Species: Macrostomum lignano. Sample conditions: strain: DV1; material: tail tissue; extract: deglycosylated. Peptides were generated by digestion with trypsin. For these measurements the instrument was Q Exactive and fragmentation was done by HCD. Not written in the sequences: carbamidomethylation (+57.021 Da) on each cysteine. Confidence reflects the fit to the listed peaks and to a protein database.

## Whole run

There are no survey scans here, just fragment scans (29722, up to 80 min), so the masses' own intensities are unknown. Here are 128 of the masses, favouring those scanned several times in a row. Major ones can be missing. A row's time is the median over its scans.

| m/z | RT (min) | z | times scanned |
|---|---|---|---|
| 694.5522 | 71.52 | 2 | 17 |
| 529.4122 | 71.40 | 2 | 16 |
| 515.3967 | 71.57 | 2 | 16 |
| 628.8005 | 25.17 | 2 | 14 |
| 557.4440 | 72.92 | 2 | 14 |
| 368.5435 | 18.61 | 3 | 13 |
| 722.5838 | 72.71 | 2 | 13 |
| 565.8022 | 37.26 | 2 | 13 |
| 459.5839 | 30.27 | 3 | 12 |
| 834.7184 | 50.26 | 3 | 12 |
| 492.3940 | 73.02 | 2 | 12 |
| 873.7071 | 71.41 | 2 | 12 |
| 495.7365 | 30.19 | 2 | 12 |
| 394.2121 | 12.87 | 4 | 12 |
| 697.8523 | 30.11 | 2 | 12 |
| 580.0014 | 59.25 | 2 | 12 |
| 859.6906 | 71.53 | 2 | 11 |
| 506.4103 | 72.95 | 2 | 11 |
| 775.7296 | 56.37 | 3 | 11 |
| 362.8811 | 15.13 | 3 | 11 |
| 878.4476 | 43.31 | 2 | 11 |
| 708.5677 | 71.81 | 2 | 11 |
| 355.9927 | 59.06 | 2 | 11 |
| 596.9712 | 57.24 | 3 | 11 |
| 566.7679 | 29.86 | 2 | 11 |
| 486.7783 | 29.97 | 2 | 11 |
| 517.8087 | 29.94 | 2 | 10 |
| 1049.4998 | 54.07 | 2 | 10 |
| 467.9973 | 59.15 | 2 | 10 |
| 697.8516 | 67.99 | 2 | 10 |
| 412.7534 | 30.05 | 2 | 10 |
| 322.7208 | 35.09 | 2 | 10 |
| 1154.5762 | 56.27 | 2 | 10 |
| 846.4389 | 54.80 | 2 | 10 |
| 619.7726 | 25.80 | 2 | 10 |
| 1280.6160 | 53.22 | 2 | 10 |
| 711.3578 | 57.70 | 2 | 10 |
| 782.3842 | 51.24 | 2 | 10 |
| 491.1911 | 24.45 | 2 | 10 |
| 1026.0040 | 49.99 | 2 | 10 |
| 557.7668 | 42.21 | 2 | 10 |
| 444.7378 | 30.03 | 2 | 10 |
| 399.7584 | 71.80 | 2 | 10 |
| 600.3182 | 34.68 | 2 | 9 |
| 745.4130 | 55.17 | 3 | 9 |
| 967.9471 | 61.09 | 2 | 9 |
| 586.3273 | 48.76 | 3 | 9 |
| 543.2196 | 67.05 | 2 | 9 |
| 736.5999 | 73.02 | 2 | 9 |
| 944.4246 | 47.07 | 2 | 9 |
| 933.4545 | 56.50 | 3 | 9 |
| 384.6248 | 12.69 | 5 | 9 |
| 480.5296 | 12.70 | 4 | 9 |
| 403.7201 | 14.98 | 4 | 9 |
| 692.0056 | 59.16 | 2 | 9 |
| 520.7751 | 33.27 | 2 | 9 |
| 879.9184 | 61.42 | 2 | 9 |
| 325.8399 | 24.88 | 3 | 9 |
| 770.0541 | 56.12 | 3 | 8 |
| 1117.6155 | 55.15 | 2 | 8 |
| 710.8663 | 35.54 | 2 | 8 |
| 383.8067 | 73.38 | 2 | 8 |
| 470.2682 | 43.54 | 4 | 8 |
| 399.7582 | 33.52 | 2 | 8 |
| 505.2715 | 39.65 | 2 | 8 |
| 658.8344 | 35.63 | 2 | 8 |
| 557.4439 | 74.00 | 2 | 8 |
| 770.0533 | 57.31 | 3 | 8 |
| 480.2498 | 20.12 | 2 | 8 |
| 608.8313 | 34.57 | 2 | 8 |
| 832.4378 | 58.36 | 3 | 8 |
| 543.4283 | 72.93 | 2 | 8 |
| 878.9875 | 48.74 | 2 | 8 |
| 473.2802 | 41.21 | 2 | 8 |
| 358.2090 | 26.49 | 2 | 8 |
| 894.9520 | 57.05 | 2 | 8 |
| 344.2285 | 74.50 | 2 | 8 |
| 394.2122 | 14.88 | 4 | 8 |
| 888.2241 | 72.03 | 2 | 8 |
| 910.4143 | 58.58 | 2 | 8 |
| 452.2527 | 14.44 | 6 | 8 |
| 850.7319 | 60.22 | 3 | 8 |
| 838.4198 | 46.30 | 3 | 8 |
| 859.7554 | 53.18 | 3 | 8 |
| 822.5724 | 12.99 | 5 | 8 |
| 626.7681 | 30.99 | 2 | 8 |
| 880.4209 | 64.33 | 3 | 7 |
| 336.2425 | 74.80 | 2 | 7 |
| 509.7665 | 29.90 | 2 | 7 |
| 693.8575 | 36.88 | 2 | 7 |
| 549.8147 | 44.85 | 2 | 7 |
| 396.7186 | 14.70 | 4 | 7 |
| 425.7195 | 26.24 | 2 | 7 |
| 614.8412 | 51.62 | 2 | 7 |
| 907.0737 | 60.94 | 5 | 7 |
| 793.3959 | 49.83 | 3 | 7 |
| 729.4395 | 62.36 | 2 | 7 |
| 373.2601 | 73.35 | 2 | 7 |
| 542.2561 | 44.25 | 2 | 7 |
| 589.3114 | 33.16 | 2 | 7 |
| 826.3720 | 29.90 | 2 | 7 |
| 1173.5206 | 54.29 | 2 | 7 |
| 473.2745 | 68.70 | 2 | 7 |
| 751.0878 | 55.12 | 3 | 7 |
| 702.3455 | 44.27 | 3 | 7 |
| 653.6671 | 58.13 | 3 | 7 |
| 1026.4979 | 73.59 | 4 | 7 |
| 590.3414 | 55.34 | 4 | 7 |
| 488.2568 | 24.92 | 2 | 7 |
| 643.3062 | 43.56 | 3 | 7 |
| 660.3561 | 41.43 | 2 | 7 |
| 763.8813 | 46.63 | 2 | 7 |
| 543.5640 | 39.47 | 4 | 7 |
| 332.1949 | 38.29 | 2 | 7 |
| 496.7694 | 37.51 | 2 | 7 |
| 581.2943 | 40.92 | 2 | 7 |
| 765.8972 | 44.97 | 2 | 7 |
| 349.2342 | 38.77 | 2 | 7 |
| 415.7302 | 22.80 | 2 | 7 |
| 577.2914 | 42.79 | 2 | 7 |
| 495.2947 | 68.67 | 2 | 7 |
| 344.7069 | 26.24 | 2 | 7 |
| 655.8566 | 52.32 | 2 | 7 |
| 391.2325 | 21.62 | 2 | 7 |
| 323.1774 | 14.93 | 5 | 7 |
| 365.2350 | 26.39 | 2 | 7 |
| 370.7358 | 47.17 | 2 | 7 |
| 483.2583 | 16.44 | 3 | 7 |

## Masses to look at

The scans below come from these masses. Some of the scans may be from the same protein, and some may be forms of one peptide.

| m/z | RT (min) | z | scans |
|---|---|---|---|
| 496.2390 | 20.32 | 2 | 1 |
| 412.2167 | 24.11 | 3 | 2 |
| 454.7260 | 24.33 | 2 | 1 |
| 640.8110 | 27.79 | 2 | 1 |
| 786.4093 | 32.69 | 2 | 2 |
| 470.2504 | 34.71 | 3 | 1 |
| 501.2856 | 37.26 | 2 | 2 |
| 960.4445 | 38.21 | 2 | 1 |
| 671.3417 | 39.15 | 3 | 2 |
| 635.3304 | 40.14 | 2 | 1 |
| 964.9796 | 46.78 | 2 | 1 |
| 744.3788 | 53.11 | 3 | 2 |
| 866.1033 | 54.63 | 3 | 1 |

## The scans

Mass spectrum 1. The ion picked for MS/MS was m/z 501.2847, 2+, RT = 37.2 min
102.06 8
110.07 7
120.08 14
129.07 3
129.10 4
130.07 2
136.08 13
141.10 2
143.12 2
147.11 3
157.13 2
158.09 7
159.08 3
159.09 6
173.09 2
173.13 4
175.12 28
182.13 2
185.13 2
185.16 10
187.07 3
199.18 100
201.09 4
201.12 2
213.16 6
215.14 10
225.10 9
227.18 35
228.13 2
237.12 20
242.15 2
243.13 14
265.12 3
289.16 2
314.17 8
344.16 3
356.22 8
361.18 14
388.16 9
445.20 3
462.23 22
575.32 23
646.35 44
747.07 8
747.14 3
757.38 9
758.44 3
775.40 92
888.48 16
Assignment: LLEALTGER (0.99)
Fragment assignments:
102.06: immonium E
157.13: internal-AL-CO
158.09: y1-NH3
159.08: internal-TG
173.09: internal-EA-CO
175.12: y1
185.13: internal-AL
187.07: internal-GE
199.18: a2
201.09: internal-EA
215.14: internal-LT
227.18: b2
243.13: internal-LE
314.17: internal-LEA
344.16: y3-NH3
356.22: b3
361.18: y3
445.20: y4-NH3
462.23: y4
575.32: y5
646.35: y6
757.38: y7-H2O
775.40: y7
888.48: y8

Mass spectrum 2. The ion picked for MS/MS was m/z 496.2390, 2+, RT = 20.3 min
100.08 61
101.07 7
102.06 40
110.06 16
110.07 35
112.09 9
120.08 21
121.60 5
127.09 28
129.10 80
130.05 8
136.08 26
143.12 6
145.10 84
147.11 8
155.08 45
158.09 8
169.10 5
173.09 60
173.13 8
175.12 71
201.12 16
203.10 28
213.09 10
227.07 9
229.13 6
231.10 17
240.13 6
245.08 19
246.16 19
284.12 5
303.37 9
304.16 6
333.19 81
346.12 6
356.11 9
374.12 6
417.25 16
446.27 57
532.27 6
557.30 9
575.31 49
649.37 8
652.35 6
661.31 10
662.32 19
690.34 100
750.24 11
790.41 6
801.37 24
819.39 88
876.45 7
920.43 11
Assignment: ATEDEISAR (0.99)
Fragment assignments:
102.06: immonium E
112.09: immonium R-NH3
145.10: a2
155.08: b2-H2O
158.09: y1-NH3
173.09: b2
173.13: internal-IS-CO
175.12: y1
201.12: internal-IS
203.10: internal-TE-CO
213.09: internal-TE-H2O
227.07: internal-ED-H2O
229.13: y2-NH3
231.10: internal-TE
245.08: internal-ED
246.16: y2
284.12: b3-H2O
333.19: y3
346.12: internal-TED
356.11: internal-EDE-H2O
374.12: internal-EDE
446.27: y4
557.30: y5-H2O
575.31: y5
690.34: y6
801.37: y7-H2O
819.39: y7
920.43: y8

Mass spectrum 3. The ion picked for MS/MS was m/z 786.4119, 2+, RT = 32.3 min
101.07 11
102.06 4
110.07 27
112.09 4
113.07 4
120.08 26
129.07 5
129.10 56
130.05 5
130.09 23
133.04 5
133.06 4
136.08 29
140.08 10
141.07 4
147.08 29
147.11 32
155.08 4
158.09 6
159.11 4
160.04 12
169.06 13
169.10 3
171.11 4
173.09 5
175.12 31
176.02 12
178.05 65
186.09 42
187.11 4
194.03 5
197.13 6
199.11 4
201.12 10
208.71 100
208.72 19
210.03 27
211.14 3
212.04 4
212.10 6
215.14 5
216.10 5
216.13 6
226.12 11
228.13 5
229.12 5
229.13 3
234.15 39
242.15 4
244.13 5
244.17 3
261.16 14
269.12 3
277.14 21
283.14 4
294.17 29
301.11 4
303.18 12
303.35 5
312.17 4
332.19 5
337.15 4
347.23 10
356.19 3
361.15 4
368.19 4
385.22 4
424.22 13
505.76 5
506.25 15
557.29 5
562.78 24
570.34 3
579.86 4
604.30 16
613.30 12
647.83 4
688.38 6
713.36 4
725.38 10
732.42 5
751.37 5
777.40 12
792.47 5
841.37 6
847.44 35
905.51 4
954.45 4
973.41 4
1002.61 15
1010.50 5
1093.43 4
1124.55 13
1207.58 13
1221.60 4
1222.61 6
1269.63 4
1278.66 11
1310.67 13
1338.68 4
Assignment: HRPDLIDYNTLSK (0.99)
Fragment assignments:
110.07: immonium H
112.09: immonium R-NH3
129.10: y1-H2O
130.09: y1-NH3
136.08: immonium Y
147.11: y1
216.13: y2-H2O
234.15: y2
277.14: b2-NH3
294.17: b2
347.23: y3
424.22: b7(2+)
505.76: b8(2+)
506.25: b4
562.78: b9(2+)
604.30: b10-H2O(2+)
613.30: b10(2+)
713.36: b12(2+)
725.38: y6
732.42: b6
777.40: parent-H2O(2+)
847.44: b7
1010.50: b8
1124.55: b9
1207.58: b10-H2O
1278.66: y11
1338.68: b11

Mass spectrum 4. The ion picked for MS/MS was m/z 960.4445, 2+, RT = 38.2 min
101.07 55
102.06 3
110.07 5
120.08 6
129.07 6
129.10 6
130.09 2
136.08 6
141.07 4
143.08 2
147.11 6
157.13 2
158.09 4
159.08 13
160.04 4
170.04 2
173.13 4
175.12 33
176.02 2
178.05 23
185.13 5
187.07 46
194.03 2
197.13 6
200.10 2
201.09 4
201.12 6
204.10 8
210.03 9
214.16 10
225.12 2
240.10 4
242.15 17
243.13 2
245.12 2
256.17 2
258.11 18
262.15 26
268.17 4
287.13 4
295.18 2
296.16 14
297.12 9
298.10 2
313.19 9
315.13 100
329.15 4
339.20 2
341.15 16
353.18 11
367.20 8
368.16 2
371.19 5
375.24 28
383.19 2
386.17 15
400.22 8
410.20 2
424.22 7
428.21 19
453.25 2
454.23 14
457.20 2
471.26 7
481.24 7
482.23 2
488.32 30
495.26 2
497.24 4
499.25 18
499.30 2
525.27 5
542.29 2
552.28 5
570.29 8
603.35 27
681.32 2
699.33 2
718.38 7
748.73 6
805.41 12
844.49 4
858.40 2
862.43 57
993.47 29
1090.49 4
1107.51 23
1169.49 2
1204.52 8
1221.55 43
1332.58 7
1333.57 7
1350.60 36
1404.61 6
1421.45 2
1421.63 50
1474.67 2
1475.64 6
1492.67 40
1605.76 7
Assignment: GEQLAAENNMGSDDILSR (0.99)
Fragment assignments:
101.07: immonium Q
102.06: immonium E
143.08: internal-AA
157.13: internal-LA-CO
158.09: y1-NH3
159.08: a2
173.13: internal-LS-CO
175.12: y1
185.13: internal-LA
187.07: b2
201.09: internal-AE
201.12: internal-LS
214.16: internal-QL-CO
240.10: internal-EQ-H2O
242.15: internal-QL
245.12: y2-NH3
256.17: internal-LAA
258.11: internal-EQ
262.15: y2
287.13: a3
297.12: b3-H2O
298.10: b3-NH3
313.19: internal-QLA
315.13: b3
353.18: internal-EQL-H2O
371.19: internal-EQL
375.24: y3
386.17: internal-AAEN
400.22: a4
410.20: b4-H2O
428.21: b4
471.26: a5
481.24: b5-H2O
482.23: b5-NH3
488.32: y4
497.24: y9(2+)
499.25: b5
542.29: a6
552.28: b6-H2O
570.29: b6
603.35: y5
681.32: b7-H2O
699.33: b7
718.38: y6
805.41: y7
858.40: y16-H2O(2+)
862.43: y8
993.47: y9
1090.49: y10-NH3
1107.51: y10
1204.52: y11-NH3
1221.55: y11
1332.58: y12-H2O
1333.57: y12-NH3
1350.60: y12
1404.61: y13-NH3
1421.63: y13
1474.67: y14-H2O
1475.64: y14-NH3
1492.67: y14
1605.76: y15

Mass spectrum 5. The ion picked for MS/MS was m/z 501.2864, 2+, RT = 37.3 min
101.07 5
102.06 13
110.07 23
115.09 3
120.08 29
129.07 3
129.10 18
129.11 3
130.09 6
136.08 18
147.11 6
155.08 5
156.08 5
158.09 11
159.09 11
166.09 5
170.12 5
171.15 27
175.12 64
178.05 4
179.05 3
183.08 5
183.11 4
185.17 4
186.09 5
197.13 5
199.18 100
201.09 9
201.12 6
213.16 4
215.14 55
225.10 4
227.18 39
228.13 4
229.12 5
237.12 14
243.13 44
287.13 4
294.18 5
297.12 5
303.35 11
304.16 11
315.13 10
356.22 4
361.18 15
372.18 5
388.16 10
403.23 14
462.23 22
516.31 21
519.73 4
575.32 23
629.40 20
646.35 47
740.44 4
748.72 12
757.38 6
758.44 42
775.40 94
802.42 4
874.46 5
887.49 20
Same precursor as scan 1 and at about the same time. Shared peaks include scan 1's b2, b3, y1, y3, y4, y5, y6 and y7.
Assignment: LLEALTGER (0.99)
Fragment assignments:
102.06: immonium E
158.09: y1-NH3
175.12: y1
183.08: internal-EA-H2O
197.13: internal-LT-H2O
199.18: a2
201.09: internal-EA
215.14: internal-LT
227.18: b2
243.13: internal-LE
287.13: y2-NH3
304.16: y2
356.22: b3
361.18: y3
462.23: y4
575.32: y5
646.35: y6
757.38: y7-H2O
775.40: y7

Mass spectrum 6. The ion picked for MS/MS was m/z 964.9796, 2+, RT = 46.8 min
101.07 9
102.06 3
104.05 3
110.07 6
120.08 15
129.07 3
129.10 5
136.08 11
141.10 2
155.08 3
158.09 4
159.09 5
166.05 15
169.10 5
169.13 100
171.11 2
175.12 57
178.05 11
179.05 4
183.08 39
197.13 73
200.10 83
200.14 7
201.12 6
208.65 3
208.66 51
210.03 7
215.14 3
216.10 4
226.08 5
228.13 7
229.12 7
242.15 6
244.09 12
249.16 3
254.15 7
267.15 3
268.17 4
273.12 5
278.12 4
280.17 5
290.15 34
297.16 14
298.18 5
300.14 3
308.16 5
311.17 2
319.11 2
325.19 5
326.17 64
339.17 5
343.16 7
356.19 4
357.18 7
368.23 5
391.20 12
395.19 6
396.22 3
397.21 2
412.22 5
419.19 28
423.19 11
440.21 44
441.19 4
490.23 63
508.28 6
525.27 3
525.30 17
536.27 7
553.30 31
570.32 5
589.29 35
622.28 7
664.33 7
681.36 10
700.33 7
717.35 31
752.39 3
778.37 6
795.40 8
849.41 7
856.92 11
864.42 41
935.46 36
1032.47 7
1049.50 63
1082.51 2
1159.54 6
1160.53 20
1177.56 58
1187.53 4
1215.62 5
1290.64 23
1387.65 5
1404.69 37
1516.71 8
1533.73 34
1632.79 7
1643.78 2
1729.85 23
Assignment: AQPVENLQNAFQVAEDR (0.99)
Fragment assignments:
101.07: immonium Q
102.06: immonium E
120.08: immonium F
158.09: y1-NH3
169.13: internal-PV-CO
171.11: internal-VA
175.12: y1
183.08: b2-NH3
197.13: internal-PV
200.10: b2
200.14: internal-NL-CO
201.12: internal-VE-CO
216.10: internal-EN-CO
226.08: internal-EN-H2O
228.13: internal-NL
229.12: internal-VE
242.15: internal-LQ
244.09: internal-EN
273.12: y2-NH3
290.15: y2
297.16: b3
308.16: internal-PVE-H2O
325.19: internal-QPV
326.17: internal-PVE
339.17: internal-ENL-H2O
343.16: internal-VEN
356.19: internal-NLQ
357.18: internal-ENL
368.23: a4
396.22: b4
419.19: y3
440.21: internal-PVEN
490.23: y4
525.27: b5
553.30: internal-PVENL
589.29: y5
622.28: b6-NH3
681.36: internal-PVENLQ
700.33: y6-NH3
717.35: y6
752.39: b7
856.92: y15-NH3(2+)
864.42: y7
935.46: y8
1032.47: y9-NH3
1049.50: y9
1159.54: y10-H2O
1160.53: y10-NH3
1177.56: y10
1290.64: y11
1387.65: y12-NH3
1404.69: y12
1516.71: y13-NH3
1533.73: y13
1632.79: y14
1729.85: y15

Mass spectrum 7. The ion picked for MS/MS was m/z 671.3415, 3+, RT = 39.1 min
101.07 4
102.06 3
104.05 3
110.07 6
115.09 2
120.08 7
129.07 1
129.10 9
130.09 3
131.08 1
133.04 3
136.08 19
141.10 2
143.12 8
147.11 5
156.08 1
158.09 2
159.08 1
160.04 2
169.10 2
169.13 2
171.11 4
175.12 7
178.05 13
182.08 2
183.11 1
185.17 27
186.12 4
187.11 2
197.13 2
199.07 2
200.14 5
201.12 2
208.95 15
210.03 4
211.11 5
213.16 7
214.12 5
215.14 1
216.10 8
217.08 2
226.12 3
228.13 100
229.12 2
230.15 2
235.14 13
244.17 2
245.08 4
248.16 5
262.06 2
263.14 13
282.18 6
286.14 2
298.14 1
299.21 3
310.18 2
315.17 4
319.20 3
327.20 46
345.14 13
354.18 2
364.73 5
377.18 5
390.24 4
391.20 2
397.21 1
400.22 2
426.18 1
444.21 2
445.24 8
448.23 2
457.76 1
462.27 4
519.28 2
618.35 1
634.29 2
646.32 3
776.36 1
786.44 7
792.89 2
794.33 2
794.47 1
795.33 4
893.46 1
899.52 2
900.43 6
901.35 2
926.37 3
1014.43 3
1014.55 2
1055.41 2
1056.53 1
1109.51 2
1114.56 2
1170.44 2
Assignment: LVSQDNFGHDLPAVEAATK (0.99)
Fragment assignments:
101.07: immonium Q
102.06: immonium E
110.07: immonium H
120.08: immonium F
129.10: y1-H2O
130.09: y1-NH3
147.11: y1
185.17: a2
187.11: y4-NH3(2+)
213.16: b2
230.15: y2-H2O
248.16: y2
282.18: b3-H2O
319.20: y3
390.24: y4
519.28: y5
618.35: y6
786.44: y8
792.89: y15(2+)
899.52: y9
900.43: y17(2+)
1014.55: y10

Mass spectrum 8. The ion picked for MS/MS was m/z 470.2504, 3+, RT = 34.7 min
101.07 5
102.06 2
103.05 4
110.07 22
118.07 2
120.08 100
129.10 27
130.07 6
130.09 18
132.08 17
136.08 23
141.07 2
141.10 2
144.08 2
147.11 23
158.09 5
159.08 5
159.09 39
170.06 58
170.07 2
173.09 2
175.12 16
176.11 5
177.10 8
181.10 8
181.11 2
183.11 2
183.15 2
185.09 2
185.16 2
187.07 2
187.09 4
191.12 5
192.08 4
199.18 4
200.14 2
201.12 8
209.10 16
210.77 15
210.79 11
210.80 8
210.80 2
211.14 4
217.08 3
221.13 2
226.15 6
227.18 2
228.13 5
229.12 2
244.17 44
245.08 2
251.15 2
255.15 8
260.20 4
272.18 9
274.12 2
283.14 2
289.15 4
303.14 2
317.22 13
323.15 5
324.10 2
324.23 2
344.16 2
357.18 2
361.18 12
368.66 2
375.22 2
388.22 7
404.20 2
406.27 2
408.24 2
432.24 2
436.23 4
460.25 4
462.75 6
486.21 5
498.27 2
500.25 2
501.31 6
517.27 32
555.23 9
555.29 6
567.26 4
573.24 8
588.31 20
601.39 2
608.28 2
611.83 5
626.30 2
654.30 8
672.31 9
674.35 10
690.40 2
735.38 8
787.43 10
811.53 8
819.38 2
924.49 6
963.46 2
Assignment: WLNAHLNQDGIK (0.99)
Fragment assignments:
101.07: immonium Q
110.07: immonium H
129.10: y1-H2O
130.09: y1-NH3
147.11: y1
159.09: immonium W
260.20: y2
272.18: a2
303.14: b5-NH3(2+)
317.22: y3
323.15: internal-NAH
432.24: y4
436.23: internal-LNAH
462.75: y8(2+)
498.27: y9(2+)
555.29: y10(2+)
611.83: y11(2+)
674.35: y6
787.43: y7
924.49: y8

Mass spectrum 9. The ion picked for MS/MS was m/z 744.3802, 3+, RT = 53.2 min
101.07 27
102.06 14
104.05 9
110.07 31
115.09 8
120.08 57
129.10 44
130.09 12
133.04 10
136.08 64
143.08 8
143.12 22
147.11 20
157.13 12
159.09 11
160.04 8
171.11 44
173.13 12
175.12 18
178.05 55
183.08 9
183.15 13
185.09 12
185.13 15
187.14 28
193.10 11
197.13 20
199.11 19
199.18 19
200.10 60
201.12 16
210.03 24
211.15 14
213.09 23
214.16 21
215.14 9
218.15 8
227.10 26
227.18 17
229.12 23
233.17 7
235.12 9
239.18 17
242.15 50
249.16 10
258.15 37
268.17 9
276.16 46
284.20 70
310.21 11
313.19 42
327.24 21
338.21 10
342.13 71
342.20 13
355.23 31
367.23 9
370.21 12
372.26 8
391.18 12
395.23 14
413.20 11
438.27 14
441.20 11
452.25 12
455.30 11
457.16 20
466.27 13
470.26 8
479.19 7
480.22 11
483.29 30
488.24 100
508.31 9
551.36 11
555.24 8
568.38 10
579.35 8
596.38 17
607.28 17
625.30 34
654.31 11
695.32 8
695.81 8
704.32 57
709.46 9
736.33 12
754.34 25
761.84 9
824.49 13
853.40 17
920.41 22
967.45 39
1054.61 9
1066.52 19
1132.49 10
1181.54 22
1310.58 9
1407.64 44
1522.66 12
Assignment: LGLAQLLDPEDVNVEHPDEK (0.99)
Fragment assignments:
101.07: immonium Q
102.06: immonium E
110.07: immonium H
129.10: y1-H2O
130.09: y1-NH3
143.12: a2
147.11: y1
157.13: internal-LA-CO
171.11: b2
185.09: internal-DP-CO
185.13: internal-LA
199.11: internal-PE-CO
199.18: internal-LL-CO
200.10: internal-AQ
201.12: internal-LD-CO
213.09: internal-DP
214.16: internal-QL-CO
227.10: internal-PE
227.18: internal-LL
229.12: internal-LD
235.12: internal-HP
242.15: internal-QL
258.15: y2-H2O
276.16: y2
284.20: b3
313.19: internal-LAQ
327.24: a4
342.13: internal-DPE
342.20: internal-LLD
355.23: b4
370.21: internal-GLAQ
391.18: y3
441.20: internal-PEDV
455.30: a5
457.16: internal-DPED
466.27: b5-NH3
470.26: internal-QLLD
479.19: internal-EHPD
480.22: internal-NVEH
483.29: b5
488.24: y4
555.24: internal-PEDVN
568.38: a6
579.35: b6-NH3
596.38: b6
607.28: y5-H2O
625.30: y5
654.31: internal-PEDVNV
695.32: y12-H2O(2+)
695.81: y12-NH3(2+)
704.32: y12(2+)
709.46: b7
736.33: y6-H2O
754.34: y6
761.84: y13(2+)
824.49: b8
853.40: y7
967.45: y8
1066.52: y9
1181.54: y10
1310.58: y11
1407.64: y12
1522.66: y13

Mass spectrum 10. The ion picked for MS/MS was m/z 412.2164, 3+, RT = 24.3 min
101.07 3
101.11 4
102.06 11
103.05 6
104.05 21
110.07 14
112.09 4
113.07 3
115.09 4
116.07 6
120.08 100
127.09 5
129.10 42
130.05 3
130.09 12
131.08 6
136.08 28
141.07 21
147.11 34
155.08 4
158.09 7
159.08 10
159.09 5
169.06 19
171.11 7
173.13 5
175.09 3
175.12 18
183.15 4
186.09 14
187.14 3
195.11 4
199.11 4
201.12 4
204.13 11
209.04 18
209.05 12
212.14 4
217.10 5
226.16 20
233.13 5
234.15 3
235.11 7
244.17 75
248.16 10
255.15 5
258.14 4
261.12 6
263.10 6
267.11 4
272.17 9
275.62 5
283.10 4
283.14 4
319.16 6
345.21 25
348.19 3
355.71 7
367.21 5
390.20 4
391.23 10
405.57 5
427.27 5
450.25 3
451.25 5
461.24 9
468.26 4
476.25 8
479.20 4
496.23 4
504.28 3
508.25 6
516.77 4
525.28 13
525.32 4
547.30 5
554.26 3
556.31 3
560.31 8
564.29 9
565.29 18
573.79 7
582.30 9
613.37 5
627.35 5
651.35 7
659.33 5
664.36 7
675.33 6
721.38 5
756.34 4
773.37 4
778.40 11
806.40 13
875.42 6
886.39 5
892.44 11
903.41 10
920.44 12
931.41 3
Assignment: ANNQRPYFPK (0.99)
Fragment assignments:
101.07: immonium Q
101.11: immonium K
112.09: immonium R-NH3
120.08: immonium F
129.10: y1-H2O
130.09: y1-NH3
136.08: immonium Y
147.11: y1
158.09: a2
169.06: b2-NH3
186.09: b2
226.16: y2-H2O
244.17: y2
283.10: b3-NH3
391.23: y3
468.26: y7(2+)
516.77: y8-NH3(2+)
525.28: y8(2+)
564.29: internal-RPYF
573.79: y9-NH3(2+)
582.30: y9(2+)
651.35: y5

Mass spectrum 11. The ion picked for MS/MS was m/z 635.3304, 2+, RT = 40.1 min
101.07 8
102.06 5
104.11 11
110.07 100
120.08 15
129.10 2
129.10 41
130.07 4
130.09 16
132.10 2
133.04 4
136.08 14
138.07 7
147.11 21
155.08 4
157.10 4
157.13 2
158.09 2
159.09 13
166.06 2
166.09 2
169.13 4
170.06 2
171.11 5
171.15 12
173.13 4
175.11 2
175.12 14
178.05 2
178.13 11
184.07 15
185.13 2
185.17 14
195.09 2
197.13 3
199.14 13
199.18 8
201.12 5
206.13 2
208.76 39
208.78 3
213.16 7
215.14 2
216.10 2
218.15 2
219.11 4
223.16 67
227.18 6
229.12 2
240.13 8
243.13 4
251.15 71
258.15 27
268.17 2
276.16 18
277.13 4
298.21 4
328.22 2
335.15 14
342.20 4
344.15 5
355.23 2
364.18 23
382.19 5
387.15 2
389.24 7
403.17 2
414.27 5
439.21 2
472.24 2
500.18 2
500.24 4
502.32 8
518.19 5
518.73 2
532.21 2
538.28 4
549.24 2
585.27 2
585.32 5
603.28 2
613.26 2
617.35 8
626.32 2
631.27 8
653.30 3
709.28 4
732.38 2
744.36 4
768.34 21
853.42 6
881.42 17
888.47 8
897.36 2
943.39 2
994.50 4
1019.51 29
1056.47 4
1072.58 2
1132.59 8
Assignment: HLMGVDDLIEK (0.99)
Fragment assignments:
102.06: immonium E
110.07: immonium H
129.10: y1-H2O
130.09: y1-NH3
147.11: y1
157.10: internal-GV
199.18: internal-LI-CO
201.12: internal-DL-CO
215.14: internal-IE-CO
223.16: a2
227.18: internal-LI
229.12: internal-DL
243.13: internal-IE
251.15: b2
258.15: y2-H2O
276.16: y2
342.20: internal-DLI
344.15: internal-DDL
364.18: b3-H2O
382.19: b3
387.15: internal-GVDD
389.24: y3
403.17: internal-MGVD
439.21: b4
502.32: y4
538.28: b5
617.35: y5
626.32: parent-H2O(2+)
653.30: b6
732.38: y6
768.34: b7
853.42: a8
881.42: b8
888.47: y8
994.50: b9
1019.51: y9
1132.59: y10

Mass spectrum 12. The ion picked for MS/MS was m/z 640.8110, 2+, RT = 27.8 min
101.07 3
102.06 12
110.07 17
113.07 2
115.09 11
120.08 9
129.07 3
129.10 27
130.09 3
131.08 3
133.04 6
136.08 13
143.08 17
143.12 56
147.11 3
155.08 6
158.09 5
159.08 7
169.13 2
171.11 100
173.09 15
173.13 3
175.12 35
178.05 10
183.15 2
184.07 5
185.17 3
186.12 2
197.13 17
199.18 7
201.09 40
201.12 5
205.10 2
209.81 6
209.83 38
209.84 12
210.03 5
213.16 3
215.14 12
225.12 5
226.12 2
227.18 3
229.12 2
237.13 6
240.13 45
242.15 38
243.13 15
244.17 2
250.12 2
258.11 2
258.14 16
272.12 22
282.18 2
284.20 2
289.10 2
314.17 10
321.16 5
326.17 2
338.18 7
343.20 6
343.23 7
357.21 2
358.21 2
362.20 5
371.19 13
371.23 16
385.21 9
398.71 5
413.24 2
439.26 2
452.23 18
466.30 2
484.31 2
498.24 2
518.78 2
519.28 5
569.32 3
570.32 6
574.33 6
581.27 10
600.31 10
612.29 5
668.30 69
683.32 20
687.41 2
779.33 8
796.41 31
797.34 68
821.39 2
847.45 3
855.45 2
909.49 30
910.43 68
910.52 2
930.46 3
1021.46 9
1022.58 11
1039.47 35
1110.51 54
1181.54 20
Assignment: VAAELESENYR (0.99)
Fragment assignments:
102.06: immonium E
115.09: internal-AA-CO
136.08: immonium Y
143.08: internal-AA
143.12: a2
158.09: y1-NH3
171.11: b2
173.09: internal-AE-CO
175.12: y1
201.09: internal-AE
215.14: internal-EL-CO
225.12: internal-EL-H2O
242.15: b3
243.13: internal-EL
272.12: internal-AAE
314.17: internal-AEL
321.16: y2-NH3
338.18: y2
343.20: a4
371.19: b4
385.21: internal-AAEL
452.23: y3
581.27: y4
668.30: y5
779.33: y6-H2O
797.34: y6
910.43: y7
1021.46: y8-H2O
1039.47: y8
1110.51: y9
1181.54: y10

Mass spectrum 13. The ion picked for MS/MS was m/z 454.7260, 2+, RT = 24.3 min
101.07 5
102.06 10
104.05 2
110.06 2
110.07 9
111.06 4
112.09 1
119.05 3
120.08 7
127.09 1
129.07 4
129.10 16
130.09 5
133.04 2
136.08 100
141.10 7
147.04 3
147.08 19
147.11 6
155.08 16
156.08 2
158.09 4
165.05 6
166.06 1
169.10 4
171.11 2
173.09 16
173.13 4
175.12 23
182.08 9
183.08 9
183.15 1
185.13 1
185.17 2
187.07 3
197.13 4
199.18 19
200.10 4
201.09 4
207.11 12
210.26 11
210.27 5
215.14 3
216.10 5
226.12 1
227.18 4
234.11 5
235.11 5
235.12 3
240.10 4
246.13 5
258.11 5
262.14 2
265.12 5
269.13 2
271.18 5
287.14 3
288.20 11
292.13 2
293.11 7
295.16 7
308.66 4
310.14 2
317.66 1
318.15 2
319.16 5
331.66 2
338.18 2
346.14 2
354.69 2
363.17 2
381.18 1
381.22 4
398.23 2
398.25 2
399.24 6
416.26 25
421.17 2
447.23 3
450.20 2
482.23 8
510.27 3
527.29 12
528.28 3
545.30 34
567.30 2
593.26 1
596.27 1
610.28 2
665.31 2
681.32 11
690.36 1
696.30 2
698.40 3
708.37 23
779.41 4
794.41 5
Assignment: EAYEQLR (0.99)
Fragment assignments:
101.07: immonium Q
102.06: a1
112.09: immonium R-NH3
136.08: immonium Y
158.09: y1-NH3
173.09: a2
175.12: y1
183.08: b2-H2O
201.09: b2
207.11: internal-AY-CO
235.11: internal-AY
240.10: internal-EQ-H2O
258.11: internal-EQ
265.12: internal-YE-CO
271.18: y2-NH3
288.20: y2
293.11: internal-YE
346.14: b3-H2O
354.69: y5(2+)
398.25: y3-H2O
399.24: y3-NH3
416.26: y3
421.17: internal-YEQ
527.29: y4-H2O
528.28: y4-NH3
545.30: y4
690.36: y5-H2O
708.37: y5
779.41: y6

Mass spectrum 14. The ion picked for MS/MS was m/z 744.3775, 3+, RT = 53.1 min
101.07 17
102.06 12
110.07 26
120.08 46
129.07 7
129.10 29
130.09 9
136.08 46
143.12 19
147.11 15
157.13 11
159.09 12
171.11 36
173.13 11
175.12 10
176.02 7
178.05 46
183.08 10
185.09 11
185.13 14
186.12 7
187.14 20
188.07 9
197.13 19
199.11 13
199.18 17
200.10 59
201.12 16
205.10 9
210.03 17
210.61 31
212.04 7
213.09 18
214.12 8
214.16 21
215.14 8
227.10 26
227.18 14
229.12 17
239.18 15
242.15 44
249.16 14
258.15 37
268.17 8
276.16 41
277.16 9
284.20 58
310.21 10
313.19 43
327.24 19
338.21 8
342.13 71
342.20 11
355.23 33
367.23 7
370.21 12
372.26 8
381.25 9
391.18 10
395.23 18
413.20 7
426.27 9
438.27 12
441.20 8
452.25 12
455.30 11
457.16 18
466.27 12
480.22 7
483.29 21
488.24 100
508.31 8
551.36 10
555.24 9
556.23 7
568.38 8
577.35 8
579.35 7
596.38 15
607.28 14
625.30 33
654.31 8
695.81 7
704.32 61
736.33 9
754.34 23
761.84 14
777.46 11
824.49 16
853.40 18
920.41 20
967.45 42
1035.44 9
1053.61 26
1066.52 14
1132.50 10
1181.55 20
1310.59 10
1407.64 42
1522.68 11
Same precursor as scan 9 and at about the same time. Recurring here: that scan's y8, y9, y10, y11, y12, y12(2+), y13 and y13(2+).
Assignment: LGLAQLLDPEDVNVEHPDEK (0.99)
Fragment assignments:
101.07: immonium Q
102.06: immonium E
110.07: immonium H
129.10: y1-H2O
130.09: y1-NH3
143.12: a2
147.11: y1
157.13: internal-LA-CO
171.11: b2
185.09: internal-DP-CO
185.13: internal-LA
186.12: internal-VN-CO
199.11: internal-PE-CO
199.18: internal-LL-CO
200.10: internal-AQ
201.12: internal-LD-CO
213.09: internal-DP
214.12: internal-VN
214.16: internal-QL-CO
227.10: internal-PE
227.18: internal-LL
229.12: internal-LD
242.15: internal-QL
258.15: y2-H2O
276.16: y2
284.20: b3
313.19: internal-LAQ
327.24: a4
342.13: internal-DPE
342.20: internal-LLD
355.23: b4
370.21: internal-GLAQ
391.18: y3
426.27: internal-LAQL
441.20: internal-PEDV
455.30: a5
457.16: internal-DPED
466.27: b5-NH3
480.22: internal-NVEH
483.29: b5
488.24: y4
555.24: internal-PEDVN
568.38: a6
579.35: b6-NH3
596.38: b6
607.28: y5-H2O
625.30: y5
654.31: internal-PEDVNV
695.81: y12-NH3(2+)
704.32: y12(2+)
736.33: y6-H2O
754.34: y6
761.84: y13(2+)
824.49: b8
853.40: y7
967.45: y8
1066.52: y9
1181.55: y10
1310.59: y11
1407.64: y12
1522.68: y13

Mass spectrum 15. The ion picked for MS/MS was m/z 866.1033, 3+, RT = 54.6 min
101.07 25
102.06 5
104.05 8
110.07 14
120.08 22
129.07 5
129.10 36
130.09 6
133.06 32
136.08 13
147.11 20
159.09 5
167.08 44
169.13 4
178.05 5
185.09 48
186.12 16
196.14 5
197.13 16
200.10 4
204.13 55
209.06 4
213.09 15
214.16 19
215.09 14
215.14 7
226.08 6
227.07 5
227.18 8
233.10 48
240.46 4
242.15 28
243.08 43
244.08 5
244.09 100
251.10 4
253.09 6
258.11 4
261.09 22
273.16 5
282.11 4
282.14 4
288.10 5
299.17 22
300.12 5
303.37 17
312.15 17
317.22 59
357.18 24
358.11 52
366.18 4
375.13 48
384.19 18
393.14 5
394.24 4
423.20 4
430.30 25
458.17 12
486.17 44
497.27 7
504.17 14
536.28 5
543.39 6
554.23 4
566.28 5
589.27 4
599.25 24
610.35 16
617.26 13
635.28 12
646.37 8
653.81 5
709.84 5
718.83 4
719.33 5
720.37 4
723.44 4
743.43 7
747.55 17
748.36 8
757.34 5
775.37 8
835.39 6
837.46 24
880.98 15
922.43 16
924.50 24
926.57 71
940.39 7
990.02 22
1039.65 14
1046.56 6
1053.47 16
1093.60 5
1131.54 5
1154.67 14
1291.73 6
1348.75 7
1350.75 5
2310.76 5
Assignment: EMDQLMSSPDLGHDIPSAQLLLGK via the M+1 peak (0.99)
Fragment assignments:
101.07: immonium Q
102.06: a1
104.05: immonium M
110.07: immonium H
129.10: y1-H2O
130.09: y1-NH3
147.11: y1
167.08: internal-SP-H2O
185.09: internal-SP
186.12: y2-H2O
200.10: internal-AQ
204.13: y2
213.09: internal-PD
214.16: internal-QL-CO
227.18: internal-LL
233.10: a2
242.15: internal-QL
243.08: b2-H2O
244.09: internal-DQ
253.09: internal-HD
261.09: b2
282.11: internal-SPD-H2O
300.12: internal-SPD
317.22: y3
357.18: internal-DQL
358.11: b3-H2O
366.18: internal-HDI
375.13: internal-MDQ
384.19: internal-PSAQ
423.20: internal-DLGH
430.30: y4
486.17: b4-H2O
497.27: internal-PSAQL
504.17: b4
543.39: y5
589.27: a5
599.25: b5-H2O
610.35: internal-PSAQLL
617.26: b5
635.28: internal-PDLGHD
646.37: y12(2+)
837.46: y16(2+)
880.98: y17(2+)
924.50: y18(2+)
926.57: y9
990.02: y19(2+)
1039.65: y10
1046.56: y20(2+)
1154.67: y11
1291.73: y12
1348.75: y13

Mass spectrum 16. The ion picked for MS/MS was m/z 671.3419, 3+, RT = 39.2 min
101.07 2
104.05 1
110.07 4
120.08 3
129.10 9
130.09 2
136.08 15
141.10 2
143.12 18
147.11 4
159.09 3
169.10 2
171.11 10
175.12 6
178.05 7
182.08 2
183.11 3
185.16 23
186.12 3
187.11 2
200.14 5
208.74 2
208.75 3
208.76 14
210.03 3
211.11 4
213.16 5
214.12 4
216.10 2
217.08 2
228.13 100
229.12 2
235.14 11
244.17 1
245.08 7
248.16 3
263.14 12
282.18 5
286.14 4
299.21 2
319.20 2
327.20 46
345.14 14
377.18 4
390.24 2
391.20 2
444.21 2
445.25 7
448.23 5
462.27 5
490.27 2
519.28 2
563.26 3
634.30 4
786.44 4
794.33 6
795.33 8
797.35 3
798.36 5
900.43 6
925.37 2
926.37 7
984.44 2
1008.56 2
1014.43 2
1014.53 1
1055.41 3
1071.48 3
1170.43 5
Same precursor as scan 7 and at about the same time. Shared peaks include scan 7's b2, y1, y2, y3, y4, y5, y8 and y17(2+).
Assignment: LVSQDNFGHDLPAVEAATK (0.90)
Fragment assignments:
101.07: immonium Q
110.07: immonium H
120.08: immonium F
129.10: y1-H2O
130.09: y1-NH3
147.11: y1
185.16: a2
187.11: y4-NH3(2+)
213.16: b2
248.16: y2
282.18: b3-H2O
319.20: y3
390.24: y4
519.28: y5
786.44: y8
900.43: y17(2+)

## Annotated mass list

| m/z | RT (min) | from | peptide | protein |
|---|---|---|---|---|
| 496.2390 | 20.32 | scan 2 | ATEDEISAR | Spectrin beta chain (A0A267FG89) |
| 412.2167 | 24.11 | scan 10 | ANNQRPYFPK | Spectrin beta chain (A0A267FG89) |
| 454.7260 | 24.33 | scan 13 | EAYEQLR | Spectrin beta chain (A0A267FG89) |
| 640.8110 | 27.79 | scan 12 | VAAELESENYR | Spectrin beta chain (A0A267FG89) |
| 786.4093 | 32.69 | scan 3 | HRPDLIDYNTLSK | Spectrin beta chain (A0A267FG89) |
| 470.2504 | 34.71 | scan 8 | WLNAHLNQDGIK | Spectrin beta chain (A0A267FG89) |
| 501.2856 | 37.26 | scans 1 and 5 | LLEALTGER | Spectrin beta chain (A0A267FG89) |
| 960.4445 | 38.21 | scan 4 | GEQLAAENNMGSDDILSR | Spectrin beta chain (A0A267FG89) |
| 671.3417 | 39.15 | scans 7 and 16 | LVSQDNFGHDLPAVEAATK | Spectrin beta chain (A0A267FG89) |
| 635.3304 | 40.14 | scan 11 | HLMGVDDLIEK | Spectrin beta chain (A0A267FG89) |
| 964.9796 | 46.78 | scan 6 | AQPVENLQNAFQVAEDR | Spectrin beta chain (A0A267FG89) |
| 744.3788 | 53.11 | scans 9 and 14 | LGLAQLLDPEDVNVEHPDEK | Spectrin beta chain (A0A267FG89) |
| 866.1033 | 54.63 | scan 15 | EMDQLMSSPDLGHDIPSAQLLLGK via the M+1 peak | Spectrin beta chain (A0A267FG89) |

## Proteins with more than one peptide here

- Scans 1, 2, 3, 4, 5, 6, 7, 8, 9, 10, 11, 12, 13, 14, 15 and 16: 13 peptides of Spectrin beta chain (BOX15_Mlig013263g1, A0A267FG89). These scans cover residues 60-71, 88-96, 214-263, 374-383, 443-461, 483-493, 558-568, 622-628, 660-683, 686-694 and 705-722 of its 2334 residues.